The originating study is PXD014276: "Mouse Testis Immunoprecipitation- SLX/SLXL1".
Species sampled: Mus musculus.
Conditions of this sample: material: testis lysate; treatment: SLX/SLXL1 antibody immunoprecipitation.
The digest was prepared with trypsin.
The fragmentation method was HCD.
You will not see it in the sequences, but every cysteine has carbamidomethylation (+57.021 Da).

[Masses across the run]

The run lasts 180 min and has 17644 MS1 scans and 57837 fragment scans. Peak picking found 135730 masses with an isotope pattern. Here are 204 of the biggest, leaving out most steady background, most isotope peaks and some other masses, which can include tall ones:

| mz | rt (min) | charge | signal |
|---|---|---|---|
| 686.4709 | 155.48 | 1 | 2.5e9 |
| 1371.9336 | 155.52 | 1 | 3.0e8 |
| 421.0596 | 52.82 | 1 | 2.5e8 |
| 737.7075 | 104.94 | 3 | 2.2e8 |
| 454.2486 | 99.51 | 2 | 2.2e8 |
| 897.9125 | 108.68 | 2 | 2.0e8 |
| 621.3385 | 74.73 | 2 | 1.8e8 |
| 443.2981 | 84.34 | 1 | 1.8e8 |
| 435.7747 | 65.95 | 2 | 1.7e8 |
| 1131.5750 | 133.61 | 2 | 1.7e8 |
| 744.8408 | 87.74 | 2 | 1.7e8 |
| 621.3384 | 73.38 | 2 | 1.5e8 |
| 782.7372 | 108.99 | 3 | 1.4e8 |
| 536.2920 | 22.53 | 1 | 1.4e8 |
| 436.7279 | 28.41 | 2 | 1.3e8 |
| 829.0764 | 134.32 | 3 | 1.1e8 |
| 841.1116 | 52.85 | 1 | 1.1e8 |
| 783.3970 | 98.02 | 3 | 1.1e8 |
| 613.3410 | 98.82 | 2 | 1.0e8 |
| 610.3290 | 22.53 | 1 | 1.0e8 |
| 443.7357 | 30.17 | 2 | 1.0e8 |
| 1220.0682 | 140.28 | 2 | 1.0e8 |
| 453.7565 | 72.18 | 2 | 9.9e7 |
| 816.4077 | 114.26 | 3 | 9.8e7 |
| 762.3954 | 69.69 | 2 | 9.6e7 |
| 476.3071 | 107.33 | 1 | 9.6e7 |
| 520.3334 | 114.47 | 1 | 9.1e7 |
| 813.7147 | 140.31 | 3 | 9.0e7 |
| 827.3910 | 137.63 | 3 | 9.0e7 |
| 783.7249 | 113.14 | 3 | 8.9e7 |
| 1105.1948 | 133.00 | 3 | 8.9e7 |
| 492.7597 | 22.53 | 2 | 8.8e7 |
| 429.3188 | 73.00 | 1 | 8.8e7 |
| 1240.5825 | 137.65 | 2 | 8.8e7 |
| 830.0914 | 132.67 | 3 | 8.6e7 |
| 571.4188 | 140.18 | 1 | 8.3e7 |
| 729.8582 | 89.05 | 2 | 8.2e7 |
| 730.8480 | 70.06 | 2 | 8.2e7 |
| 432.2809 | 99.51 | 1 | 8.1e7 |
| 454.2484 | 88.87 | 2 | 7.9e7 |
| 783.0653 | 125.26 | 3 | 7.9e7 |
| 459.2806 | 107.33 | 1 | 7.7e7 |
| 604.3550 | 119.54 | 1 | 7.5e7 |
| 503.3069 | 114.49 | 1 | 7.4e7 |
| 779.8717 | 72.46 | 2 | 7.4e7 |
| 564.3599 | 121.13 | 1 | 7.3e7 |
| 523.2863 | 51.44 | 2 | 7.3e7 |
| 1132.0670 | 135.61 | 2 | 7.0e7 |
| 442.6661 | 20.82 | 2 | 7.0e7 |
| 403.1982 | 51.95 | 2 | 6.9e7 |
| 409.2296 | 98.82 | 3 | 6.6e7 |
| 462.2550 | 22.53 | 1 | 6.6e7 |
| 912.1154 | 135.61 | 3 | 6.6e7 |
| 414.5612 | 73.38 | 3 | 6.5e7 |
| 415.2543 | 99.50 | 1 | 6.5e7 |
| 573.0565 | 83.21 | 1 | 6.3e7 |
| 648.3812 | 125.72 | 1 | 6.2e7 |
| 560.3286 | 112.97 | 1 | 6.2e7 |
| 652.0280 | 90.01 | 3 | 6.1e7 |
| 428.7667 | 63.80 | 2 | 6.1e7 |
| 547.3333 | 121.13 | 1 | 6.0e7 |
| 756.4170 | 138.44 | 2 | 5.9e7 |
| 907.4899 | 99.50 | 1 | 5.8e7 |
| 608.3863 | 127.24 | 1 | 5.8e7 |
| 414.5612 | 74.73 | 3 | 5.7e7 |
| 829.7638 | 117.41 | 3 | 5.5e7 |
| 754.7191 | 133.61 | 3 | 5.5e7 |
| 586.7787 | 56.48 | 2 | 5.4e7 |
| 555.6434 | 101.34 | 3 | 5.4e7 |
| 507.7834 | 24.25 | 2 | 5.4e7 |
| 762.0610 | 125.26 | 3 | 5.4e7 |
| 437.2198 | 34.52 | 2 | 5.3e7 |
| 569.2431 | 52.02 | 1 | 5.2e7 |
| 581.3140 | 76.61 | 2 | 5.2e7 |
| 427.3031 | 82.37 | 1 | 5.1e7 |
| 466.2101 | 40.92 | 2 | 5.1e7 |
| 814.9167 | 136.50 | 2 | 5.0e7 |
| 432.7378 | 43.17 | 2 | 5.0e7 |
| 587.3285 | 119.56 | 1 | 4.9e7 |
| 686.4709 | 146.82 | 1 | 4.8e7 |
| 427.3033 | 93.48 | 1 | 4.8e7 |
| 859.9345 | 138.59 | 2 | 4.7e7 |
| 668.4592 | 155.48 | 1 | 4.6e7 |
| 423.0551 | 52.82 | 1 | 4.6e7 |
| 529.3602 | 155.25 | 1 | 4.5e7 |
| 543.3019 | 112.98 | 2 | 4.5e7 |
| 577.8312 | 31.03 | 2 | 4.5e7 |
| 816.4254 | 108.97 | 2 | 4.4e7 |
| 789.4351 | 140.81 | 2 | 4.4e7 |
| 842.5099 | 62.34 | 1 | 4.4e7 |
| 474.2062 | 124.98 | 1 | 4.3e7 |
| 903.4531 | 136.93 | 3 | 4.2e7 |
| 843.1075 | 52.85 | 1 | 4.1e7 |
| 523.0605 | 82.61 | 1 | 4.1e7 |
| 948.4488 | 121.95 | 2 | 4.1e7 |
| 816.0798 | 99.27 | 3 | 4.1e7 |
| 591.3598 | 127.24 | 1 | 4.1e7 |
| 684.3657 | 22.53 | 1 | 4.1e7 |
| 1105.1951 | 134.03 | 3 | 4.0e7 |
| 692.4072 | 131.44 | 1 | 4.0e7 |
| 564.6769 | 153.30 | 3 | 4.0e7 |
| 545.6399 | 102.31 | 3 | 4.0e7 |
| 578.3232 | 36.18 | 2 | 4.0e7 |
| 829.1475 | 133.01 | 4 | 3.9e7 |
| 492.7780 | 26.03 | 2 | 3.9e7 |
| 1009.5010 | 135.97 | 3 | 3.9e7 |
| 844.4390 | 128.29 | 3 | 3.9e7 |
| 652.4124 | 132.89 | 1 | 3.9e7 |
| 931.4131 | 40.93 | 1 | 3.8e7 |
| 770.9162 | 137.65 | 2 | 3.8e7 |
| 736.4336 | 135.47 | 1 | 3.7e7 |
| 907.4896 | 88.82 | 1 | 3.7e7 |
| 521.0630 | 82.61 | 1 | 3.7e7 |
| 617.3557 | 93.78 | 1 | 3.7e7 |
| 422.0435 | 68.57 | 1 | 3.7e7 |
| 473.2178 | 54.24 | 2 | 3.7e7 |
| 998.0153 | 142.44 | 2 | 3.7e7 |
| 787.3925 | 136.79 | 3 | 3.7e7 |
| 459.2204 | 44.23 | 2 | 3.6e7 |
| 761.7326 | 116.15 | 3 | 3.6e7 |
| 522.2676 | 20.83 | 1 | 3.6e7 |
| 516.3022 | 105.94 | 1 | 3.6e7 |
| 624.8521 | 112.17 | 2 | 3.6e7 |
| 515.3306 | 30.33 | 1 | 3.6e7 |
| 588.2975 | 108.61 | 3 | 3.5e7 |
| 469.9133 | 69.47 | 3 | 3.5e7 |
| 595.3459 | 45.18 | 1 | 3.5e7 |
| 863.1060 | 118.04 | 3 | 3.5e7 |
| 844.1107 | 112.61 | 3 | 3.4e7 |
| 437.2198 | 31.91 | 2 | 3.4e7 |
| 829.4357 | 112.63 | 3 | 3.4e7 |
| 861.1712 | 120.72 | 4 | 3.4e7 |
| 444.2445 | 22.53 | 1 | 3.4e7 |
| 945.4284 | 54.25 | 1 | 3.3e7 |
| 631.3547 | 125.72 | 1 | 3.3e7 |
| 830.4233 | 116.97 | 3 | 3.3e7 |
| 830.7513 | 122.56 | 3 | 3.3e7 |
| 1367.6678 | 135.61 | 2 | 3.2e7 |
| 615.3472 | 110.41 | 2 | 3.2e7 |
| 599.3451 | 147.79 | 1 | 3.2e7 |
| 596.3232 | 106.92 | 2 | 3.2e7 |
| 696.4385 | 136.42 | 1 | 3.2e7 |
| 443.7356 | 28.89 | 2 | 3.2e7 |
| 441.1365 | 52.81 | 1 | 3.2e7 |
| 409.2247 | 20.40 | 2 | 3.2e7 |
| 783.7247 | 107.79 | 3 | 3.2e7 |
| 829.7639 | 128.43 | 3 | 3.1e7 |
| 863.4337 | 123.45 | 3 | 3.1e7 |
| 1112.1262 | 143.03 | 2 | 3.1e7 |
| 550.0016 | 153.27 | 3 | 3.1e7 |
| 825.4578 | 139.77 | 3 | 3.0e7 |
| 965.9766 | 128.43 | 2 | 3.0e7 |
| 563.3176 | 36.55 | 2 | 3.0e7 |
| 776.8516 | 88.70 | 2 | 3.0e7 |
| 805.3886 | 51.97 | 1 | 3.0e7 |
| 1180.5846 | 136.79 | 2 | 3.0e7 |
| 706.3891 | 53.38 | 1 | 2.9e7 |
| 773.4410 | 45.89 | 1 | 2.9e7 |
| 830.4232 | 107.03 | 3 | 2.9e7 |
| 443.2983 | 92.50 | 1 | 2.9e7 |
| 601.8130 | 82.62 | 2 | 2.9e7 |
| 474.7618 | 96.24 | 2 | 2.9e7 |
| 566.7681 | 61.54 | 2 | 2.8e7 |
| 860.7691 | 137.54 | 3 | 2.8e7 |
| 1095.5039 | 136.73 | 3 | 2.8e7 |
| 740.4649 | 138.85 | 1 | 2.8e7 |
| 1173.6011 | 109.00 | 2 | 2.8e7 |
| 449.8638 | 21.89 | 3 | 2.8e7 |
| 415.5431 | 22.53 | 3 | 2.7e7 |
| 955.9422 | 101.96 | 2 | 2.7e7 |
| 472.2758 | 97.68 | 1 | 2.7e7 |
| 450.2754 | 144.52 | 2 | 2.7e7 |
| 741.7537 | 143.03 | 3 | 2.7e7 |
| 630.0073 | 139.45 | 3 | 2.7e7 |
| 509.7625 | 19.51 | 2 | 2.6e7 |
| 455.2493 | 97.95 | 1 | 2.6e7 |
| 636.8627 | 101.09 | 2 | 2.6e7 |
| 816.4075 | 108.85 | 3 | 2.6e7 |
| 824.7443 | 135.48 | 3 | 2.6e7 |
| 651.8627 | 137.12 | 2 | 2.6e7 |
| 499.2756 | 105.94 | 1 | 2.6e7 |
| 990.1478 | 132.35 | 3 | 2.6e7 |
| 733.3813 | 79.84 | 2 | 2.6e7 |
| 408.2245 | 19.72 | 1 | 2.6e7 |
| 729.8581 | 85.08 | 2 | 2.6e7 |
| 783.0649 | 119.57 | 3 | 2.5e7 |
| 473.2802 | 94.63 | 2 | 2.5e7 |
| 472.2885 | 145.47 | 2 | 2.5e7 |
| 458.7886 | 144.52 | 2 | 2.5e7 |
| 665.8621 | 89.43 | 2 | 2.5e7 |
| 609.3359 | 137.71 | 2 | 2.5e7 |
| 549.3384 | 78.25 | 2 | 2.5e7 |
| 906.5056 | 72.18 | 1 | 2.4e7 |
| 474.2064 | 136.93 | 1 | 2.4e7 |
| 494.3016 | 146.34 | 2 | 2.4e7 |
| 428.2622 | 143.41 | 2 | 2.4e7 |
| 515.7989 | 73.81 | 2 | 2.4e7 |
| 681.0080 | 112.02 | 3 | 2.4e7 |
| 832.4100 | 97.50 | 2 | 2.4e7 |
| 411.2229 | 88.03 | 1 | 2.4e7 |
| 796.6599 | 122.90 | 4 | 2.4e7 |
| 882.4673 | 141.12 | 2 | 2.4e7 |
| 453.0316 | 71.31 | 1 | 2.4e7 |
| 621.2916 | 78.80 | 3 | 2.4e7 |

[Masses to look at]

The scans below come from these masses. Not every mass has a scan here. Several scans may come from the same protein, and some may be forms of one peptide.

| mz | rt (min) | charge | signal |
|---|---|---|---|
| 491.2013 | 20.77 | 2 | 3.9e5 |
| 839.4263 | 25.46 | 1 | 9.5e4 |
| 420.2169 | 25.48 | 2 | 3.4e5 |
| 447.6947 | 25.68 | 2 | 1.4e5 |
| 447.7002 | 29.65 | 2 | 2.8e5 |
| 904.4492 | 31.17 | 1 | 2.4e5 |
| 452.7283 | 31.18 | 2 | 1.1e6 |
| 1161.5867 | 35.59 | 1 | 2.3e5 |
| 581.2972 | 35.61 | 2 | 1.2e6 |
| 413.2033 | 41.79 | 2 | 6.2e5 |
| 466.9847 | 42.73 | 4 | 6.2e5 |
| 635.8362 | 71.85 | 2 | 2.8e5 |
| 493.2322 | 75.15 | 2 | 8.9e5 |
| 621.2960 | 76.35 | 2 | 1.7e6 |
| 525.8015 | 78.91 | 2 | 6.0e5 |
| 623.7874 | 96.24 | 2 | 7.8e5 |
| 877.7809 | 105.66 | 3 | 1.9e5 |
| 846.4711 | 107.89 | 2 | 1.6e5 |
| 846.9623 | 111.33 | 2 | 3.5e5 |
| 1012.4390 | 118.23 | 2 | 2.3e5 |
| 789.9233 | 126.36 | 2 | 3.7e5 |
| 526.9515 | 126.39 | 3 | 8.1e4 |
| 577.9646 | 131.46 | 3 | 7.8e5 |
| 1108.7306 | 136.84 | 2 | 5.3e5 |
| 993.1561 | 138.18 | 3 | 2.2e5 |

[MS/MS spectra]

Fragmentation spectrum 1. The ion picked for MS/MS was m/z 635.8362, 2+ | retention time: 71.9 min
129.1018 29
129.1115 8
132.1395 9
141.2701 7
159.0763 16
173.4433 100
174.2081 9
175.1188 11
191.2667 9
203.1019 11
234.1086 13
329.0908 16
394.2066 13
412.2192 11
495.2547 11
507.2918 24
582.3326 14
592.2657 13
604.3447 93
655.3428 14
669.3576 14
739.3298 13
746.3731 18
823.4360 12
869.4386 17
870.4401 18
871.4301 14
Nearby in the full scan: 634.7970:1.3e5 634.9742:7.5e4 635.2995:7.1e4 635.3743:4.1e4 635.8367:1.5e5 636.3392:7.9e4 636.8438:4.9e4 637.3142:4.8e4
ID: EKGPLPNSLTTGG - 85% or none of these - 15%
Annotated peaks:
ion	m/z
b6-H2O	604.3447
b5-H2O	507.2918
y8	746.3731
b4-H2O	394.2066
y3	234.1086
b8	823.4360
b4	412.2192

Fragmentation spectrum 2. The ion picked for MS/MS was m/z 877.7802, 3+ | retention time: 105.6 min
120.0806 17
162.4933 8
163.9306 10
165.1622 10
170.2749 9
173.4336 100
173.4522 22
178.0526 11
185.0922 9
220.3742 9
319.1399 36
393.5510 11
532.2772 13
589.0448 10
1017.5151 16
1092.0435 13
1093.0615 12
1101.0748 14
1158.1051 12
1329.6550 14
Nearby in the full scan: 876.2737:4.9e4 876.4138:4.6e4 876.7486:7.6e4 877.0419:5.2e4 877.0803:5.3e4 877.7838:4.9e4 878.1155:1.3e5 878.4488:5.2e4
ID: unidentified

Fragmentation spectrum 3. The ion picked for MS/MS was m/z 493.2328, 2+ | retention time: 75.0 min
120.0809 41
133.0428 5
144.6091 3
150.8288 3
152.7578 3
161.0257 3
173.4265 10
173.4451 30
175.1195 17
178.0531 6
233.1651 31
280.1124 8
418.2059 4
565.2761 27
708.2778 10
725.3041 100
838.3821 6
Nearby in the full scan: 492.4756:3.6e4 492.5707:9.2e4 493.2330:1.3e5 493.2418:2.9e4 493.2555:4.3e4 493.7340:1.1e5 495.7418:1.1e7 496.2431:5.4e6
ID: FICFQDR - 99%
Annotated peaks:
ion	m/z
y5	725.3041
imm. F	120.0809
a2	233.1651
y4	565.2761
y1	175.1195
y5-NH3	708.2778
y6	838.3821
imm. C(cam)	133.0428
y3	418.2059

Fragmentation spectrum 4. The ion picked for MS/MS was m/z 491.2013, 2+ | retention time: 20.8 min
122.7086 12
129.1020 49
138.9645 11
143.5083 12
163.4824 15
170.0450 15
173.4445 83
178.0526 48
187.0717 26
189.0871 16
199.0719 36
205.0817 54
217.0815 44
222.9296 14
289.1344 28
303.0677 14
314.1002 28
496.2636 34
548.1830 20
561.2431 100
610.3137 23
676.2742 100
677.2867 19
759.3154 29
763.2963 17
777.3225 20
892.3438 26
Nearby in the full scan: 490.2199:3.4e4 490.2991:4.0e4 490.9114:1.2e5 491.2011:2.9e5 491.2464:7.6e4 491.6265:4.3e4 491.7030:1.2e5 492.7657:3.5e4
ID: KCGSGADTDA - 99%
Annotated peaks:
ion	m/z
b7	676.2742
b6	561.2431
y2	205.0817
int(DT)	217.0815
int(DT-H2O)	199.0719
b8-H2O	759.3154
b2	289.1344
y2-H2O	187.0717
b9	892.3438
b8	777.3225
int(DT-CO)	189.0871

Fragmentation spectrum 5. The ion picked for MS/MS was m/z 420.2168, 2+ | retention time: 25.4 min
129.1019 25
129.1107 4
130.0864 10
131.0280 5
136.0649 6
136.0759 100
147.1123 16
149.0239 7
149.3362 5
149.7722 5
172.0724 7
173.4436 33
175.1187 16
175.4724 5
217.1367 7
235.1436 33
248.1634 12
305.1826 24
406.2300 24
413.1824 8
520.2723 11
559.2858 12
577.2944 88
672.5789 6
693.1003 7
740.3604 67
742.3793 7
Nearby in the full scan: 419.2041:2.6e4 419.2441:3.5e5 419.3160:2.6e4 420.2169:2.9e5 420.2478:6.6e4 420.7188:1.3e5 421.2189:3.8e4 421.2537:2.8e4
ID: VYGNTGTK - 99%
Annotated peaks:
ion	m/z
imm. Y	136.0759
y6	577.2944
y7	740.3604
a2	235.1436
y1-H2O	129.1019
y4	406.2300
y3	305.1826
y1	147.1123
y6-H2O	559.2858
y2	248.1634
y5	520.2723
y1-NH3	130.0864
int(GN)	172.0724

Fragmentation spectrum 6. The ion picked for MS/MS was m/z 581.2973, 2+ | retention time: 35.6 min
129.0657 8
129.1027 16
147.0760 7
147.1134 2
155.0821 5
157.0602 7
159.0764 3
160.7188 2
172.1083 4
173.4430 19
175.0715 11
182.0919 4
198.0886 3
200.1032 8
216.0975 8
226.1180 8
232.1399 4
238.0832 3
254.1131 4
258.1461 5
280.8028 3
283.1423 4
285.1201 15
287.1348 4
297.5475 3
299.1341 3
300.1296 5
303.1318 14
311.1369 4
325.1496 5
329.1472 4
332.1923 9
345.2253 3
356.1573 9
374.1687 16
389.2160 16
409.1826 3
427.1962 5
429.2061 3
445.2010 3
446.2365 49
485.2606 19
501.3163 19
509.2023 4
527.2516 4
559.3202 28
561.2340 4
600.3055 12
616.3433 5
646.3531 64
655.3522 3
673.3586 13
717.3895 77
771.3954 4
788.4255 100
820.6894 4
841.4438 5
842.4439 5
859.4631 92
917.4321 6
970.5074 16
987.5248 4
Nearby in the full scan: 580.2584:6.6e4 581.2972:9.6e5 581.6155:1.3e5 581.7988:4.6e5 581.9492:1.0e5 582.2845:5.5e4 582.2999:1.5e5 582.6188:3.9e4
ID: SSQAAASLGGGQK - 99%
Annotated peaks:
ion	m/z
y9	788.4255
y10	859.4631
y8	717.3895
y7	646.3531
y5	446.2365
y6	559.3202
y11-H2O²⁺	485.2606
y4	389.2160
b4	374.1687
y1-H2O	129.1027
y11-NH3	970.5074
b3-H2O	285.1201
b3	303.1318
b2	175.0715
y3	332.1923
b4-H2O	356.1573
int(SQ)	216.0975
int(QA)	200.1032
a2	147.0760
b2-H2O	157.0602
b5-H2O	427.1962
y10-NH3	842.4439
int(GGGQ)	300.1296
y10-H2O	841.4438
y2-NH3	258.1461
int(QA-CO)	172.1083
int(SQA)	287.1348
y9-NH3	771.3954
y11	987.5248
b5	445.2010
y5-NH3	429.2061
int(AS)	159.0764
int(SQ-H2O)	198.0886
y1	147.1134

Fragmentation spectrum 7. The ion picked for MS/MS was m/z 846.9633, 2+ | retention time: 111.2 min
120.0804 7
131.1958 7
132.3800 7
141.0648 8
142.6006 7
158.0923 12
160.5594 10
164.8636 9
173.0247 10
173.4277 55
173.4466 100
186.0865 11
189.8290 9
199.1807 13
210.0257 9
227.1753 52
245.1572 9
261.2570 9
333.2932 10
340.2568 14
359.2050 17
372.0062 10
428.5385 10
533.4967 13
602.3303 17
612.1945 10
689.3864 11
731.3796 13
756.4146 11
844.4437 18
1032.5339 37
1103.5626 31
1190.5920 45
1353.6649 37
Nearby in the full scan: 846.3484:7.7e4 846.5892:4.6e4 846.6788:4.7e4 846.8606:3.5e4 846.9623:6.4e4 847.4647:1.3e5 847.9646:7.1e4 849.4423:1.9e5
ID: LLIYSGSTLQ(deam)SGIPSR - 75% or none of these - 25%
Annotated peaks:
ion	m/z
b2	227.1753
y12	1190.5920
y13	1353.6649
y11	1103.5626
y3	359.2050
b3	340.2568
a2	199.1807
y1-NH3	158.0923

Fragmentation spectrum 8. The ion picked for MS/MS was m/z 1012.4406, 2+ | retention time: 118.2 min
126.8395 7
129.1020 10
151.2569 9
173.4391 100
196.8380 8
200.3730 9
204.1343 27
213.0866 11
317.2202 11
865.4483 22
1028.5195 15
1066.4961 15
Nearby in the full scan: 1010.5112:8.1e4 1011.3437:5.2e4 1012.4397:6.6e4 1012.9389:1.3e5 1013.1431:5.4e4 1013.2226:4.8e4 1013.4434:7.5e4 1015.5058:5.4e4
ID: (ac)-TSSQFDCQYCTSSLIGK - 90%
Annotated peaks:
ion	m/z
y2	204.1343
y8	865.4483
y9	1028.5195
y3	317.2202
b2-H2O	213.0866
y1-H2O	129.1020

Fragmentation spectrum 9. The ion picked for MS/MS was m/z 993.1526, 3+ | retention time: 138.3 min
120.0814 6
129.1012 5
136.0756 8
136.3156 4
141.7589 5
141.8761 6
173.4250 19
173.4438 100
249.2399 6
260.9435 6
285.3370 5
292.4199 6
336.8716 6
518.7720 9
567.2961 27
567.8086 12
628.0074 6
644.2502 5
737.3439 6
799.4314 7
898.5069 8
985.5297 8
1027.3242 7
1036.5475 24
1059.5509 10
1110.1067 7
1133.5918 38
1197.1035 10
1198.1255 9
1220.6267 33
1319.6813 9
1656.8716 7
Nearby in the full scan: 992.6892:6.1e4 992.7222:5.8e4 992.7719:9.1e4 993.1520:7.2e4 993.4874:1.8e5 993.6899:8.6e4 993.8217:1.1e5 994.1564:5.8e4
ID: GCSSAFSYPPQISYLVSPPGVSIASYSR - 60% or none of these - 40%
Annotated peaks:
ion	m/z
y11	1133.5918
y12	1220.6267
y11²⁺	567.2961
y10	1036.5475
y20²⁺	1059.5509
y13	1319.6813
y10²⁺	518.7720
imm. Y	136.0756
imm. F	120.0814

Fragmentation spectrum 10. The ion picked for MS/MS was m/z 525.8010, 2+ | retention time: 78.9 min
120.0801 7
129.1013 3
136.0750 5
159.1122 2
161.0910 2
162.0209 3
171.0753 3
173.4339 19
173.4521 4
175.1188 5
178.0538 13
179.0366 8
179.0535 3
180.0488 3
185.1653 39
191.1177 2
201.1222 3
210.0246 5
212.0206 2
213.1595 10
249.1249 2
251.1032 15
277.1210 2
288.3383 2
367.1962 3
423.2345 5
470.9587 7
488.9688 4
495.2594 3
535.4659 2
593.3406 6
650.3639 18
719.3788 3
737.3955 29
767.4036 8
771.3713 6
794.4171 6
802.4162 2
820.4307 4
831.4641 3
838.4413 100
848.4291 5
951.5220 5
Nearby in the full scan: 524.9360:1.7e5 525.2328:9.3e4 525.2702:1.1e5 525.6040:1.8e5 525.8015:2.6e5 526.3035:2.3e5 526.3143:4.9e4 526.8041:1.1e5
ID: VITSGGITFR - 99%
Annotated peaks:
ion	m/z
y8	838.4413
a2	185.1653
y7	737.3955
y6	650.3639
b2	213.1595
imm. F	120.0801
y5	593.3406
y9	951.5220
y1	175.1188
y3	423.2345
y8-H2O	820.4307
y7-H2O	719.3788
int(TF)	249.1249

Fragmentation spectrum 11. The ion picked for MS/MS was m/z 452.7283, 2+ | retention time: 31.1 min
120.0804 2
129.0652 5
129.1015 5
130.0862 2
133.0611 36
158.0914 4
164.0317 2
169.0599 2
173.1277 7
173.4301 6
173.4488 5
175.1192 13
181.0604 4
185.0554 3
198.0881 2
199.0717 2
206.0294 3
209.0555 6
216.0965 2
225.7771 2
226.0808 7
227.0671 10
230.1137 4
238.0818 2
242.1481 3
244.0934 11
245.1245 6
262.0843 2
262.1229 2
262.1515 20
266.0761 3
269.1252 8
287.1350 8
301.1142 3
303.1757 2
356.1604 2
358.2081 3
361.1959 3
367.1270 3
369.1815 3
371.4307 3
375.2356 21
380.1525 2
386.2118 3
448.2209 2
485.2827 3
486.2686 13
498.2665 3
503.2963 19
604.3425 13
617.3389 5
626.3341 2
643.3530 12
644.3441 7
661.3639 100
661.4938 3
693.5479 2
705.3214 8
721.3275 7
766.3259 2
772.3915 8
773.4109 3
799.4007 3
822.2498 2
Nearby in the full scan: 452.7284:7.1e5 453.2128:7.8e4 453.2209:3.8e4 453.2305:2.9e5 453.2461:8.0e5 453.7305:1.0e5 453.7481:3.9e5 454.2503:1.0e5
ID: DQGTQISR - 99%
Annotated peaks:
ion	m/z
y6	661.3639
y3	375.2356
y2	262.1515
y4	503.2963
y5	604.3425
y1	175.1192
y4-NH3	486.2686
y6-H2O	643.3530
b2	244.0934
b2-NH3	227.0671
int(QGT-H2O)	269.1252
int(QGT)	287.1350
y7-NH3	772.3915
b2-H2O	226.0808
y2-NH3	245.1245
y1-NH3	158.0914
int(TQ)	230.1137
y4-H2O	485.2827
y7-H2O²⁺	386.2118
y3-NH3	358.2081
b3	301.1142
int(QI)	242.1481
a2	216.0965

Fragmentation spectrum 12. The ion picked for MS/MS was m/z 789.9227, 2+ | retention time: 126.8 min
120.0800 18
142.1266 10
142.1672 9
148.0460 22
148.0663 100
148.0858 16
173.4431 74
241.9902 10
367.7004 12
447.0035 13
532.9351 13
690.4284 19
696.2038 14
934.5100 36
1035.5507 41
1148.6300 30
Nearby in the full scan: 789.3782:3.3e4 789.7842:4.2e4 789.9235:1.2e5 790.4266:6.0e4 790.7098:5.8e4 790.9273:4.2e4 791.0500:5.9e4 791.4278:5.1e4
ID: ISTELTDEALFIAR - 90%
Annotated peaks:
ion	m/z
y9	1035.5507
y8	934.5100
y10	1148.6300
y6	690.4284
imm. F	120.0800

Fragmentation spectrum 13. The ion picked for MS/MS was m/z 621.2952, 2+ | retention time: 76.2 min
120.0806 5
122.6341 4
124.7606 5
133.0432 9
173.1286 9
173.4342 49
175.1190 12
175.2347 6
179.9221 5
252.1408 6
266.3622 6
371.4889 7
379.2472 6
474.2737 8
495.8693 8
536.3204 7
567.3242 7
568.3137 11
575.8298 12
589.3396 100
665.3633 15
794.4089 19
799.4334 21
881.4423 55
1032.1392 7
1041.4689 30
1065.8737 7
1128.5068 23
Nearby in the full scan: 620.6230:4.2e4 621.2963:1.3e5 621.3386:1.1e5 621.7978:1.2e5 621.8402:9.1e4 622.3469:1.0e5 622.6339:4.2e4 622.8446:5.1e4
ID: LSCSEEFLTR - 99%
Annotated peaks:
ion	m/z
y7	881.4423
y8	1041.4689
y9	1128.5068
y6	794.4089
y5	665.3633
y1	175.1190
imm. C(cam)	133.0432
a2	173.1286
y4	536.3204
imm. F	120.0806

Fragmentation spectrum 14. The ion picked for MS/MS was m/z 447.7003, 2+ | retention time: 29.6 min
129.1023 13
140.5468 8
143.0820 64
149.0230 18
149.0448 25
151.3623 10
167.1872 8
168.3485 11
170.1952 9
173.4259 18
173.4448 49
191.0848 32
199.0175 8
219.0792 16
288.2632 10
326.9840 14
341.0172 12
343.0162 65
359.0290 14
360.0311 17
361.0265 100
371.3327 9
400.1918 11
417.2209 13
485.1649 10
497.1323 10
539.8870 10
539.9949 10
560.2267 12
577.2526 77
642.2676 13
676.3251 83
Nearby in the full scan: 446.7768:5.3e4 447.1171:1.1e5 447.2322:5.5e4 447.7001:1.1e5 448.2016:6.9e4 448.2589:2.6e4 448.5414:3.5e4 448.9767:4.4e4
ID: SMVCNQR - 90%
Annotated peaks:
ion	m/z
y5	676.3251
y4	577.2526
a2	191.0848
b2	219.0792
y3	417.2209
y4-NH3	560.2267
y3-NH3	400.1918

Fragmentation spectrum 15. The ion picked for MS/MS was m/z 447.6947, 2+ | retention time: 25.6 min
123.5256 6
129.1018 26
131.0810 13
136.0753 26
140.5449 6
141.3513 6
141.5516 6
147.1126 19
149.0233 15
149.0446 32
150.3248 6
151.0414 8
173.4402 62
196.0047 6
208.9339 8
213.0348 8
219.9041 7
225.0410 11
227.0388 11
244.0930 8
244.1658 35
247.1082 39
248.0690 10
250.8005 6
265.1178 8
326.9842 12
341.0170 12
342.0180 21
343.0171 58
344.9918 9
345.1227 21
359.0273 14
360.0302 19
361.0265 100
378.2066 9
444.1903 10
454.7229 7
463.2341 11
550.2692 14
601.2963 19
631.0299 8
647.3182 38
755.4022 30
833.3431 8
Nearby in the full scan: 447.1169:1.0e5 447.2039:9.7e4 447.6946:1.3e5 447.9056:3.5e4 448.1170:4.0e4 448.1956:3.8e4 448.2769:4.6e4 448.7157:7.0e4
ID: SCPSCVGK - 90%
Annotated peaks:
ion	m/z
y6	647.3182
y1-H2O	129.1018
b3	345.1227
y1	147.1126
y5	550.2692
y4	463.2341
b2	248.0690

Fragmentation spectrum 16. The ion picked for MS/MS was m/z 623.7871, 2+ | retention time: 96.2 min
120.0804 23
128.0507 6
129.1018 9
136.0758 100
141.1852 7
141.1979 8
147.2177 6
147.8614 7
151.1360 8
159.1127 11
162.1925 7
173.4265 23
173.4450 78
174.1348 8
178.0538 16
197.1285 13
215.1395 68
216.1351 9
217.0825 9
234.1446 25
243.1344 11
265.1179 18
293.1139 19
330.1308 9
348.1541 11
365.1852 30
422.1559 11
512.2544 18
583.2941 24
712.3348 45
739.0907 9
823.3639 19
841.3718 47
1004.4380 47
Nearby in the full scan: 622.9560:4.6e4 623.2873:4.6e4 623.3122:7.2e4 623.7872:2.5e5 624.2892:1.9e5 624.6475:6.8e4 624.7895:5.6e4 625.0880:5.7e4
ID: ELYEEAFMSK - 99%
Annotated peaks:
ion	m/z
imm. Y	136.0758
a2	215.1395
y8	1004.4380
y7	841.3718
y6	712.3348
y3	365.1852
y2	234.1446
y5	583.2941
imm. F	120.0804
int(YE)	293.1139
y7-H2O	823.3639
y4	512.2544
int(YE-CO)	265.1179
b2	243.1344
int(EAF)	348.1541
int(YEE)	422.1559
int(EEA)	330.1308
y1-H2O	129.1018
y2-H2O	216.1351

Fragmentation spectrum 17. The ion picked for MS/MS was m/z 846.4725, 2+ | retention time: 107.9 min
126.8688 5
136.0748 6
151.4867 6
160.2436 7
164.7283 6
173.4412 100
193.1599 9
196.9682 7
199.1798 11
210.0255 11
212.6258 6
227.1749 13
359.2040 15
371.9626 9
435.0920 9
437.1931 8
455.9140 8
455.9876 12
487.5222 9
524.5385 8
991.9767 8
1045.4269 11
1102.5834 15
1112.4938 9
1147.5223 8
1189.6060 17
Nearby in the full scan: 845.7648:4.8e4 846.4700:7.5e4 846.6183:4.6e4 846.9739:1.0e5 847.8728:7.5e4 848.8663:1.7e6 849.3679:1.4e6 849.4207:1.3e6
ID: LLIYSGSTLQSGIPSR - 90%
Annotated peaks:
ion	m/z
y12	1189.6060
y3	359.2040
y11	1102.5834
b2	227.1749
a2	199.1798
imm. Y	136.0748

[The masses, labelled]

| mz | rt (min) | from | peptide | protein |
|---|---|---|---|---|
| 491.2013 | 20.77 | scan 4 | KCGSGADTDA | Fhl5 |
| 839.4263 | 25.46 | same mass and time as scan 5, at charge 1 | VYGNTGTK | Fip1l1 |
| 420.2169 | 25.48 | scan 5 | VYGNTGTK | Fip1l1 |
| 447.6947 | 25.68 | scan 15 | SCPSCVGK | Lypd4 |
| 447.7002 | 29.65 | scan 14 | SMVCNQR | Lypd4 |
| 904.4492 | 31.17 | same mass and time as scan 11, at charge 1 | DQGTQISR | Cdiptos |
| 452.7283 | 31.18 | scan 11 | DQGTQISR | Cdiptos |
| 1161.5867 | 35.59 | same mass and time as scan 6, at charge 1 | SSQAAASLGGGQK | Cdiptos |
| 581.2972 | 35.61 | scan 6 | SSQAAASLGGGQK | Cdiptos |
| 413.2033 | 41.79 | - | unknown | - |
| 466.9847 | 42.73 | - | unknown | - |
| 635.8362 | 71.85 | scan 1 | EKGPLPNSLTTGG | Cdiptos |
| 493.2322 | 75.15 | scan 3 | FICFQDR | Fhl5 |
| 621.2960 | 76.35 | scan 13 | LSCSEEFLTR | Cdiptos |
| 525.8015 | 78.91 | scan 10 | VITSGGITFR | Fhl5 |
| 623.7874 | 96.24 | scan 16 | ELYEEAFMSK | Fhl5 |
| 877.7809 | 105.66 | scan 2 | unknown | - |
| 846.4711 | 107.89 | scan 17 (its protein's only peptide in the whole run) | LLIYSGSTLQSGIPSR | Igkv16-104 (rests on one peptide) |
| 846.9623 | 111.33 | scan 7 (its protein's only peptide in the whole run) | LLIYSGSTLQ(deam)SGIPSR (uncertain) | Igkv16-104, if the peptide is right (rests on one peptide) |
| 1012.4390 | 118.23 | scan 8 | (ac)-TSSQFDCQYCTSSLIGK | Fhl5 |
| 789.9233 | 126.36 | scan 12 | ISTELTDEALFIAR | Cdiptos |
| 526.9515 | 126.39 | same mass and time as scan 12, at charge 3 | ISTELTDEALFIAR | Cdiptos |
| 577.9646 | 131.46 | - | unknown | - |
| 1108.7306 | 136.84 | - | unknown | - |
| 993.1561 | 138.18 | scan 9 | GCSSAFSYPPQISYLVSPPGVSIASYSR (uncertain) | Lypd4, if the peptide is right |

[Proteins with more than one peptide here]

- Scans 1, 6, 11, 12 and 13: 5 peptides of CDIP transferase, opposite strand (Cdiptos, A0A1D5RM53). These scans cover residues 16-52, 67-74 and 105-117 of its 117 residues.
- Scans 3, 4, 8, 10 and 16: 5 peptides of Four and a half LIM domains protein 5 (Fhl5, Q9WTX7). These scans cover residues 2-18, 169-178, 195-204, 237-243 and 275-284 of its 284 residues.
- Scans 14 and 15: 2 peptides of Ly6/PLAUR domain-containing protein 4 (Lypd4, Q8BVP6). These scans cover residues 52-58 and 141-148 of its 246 residues. Scan 9 may belong here too.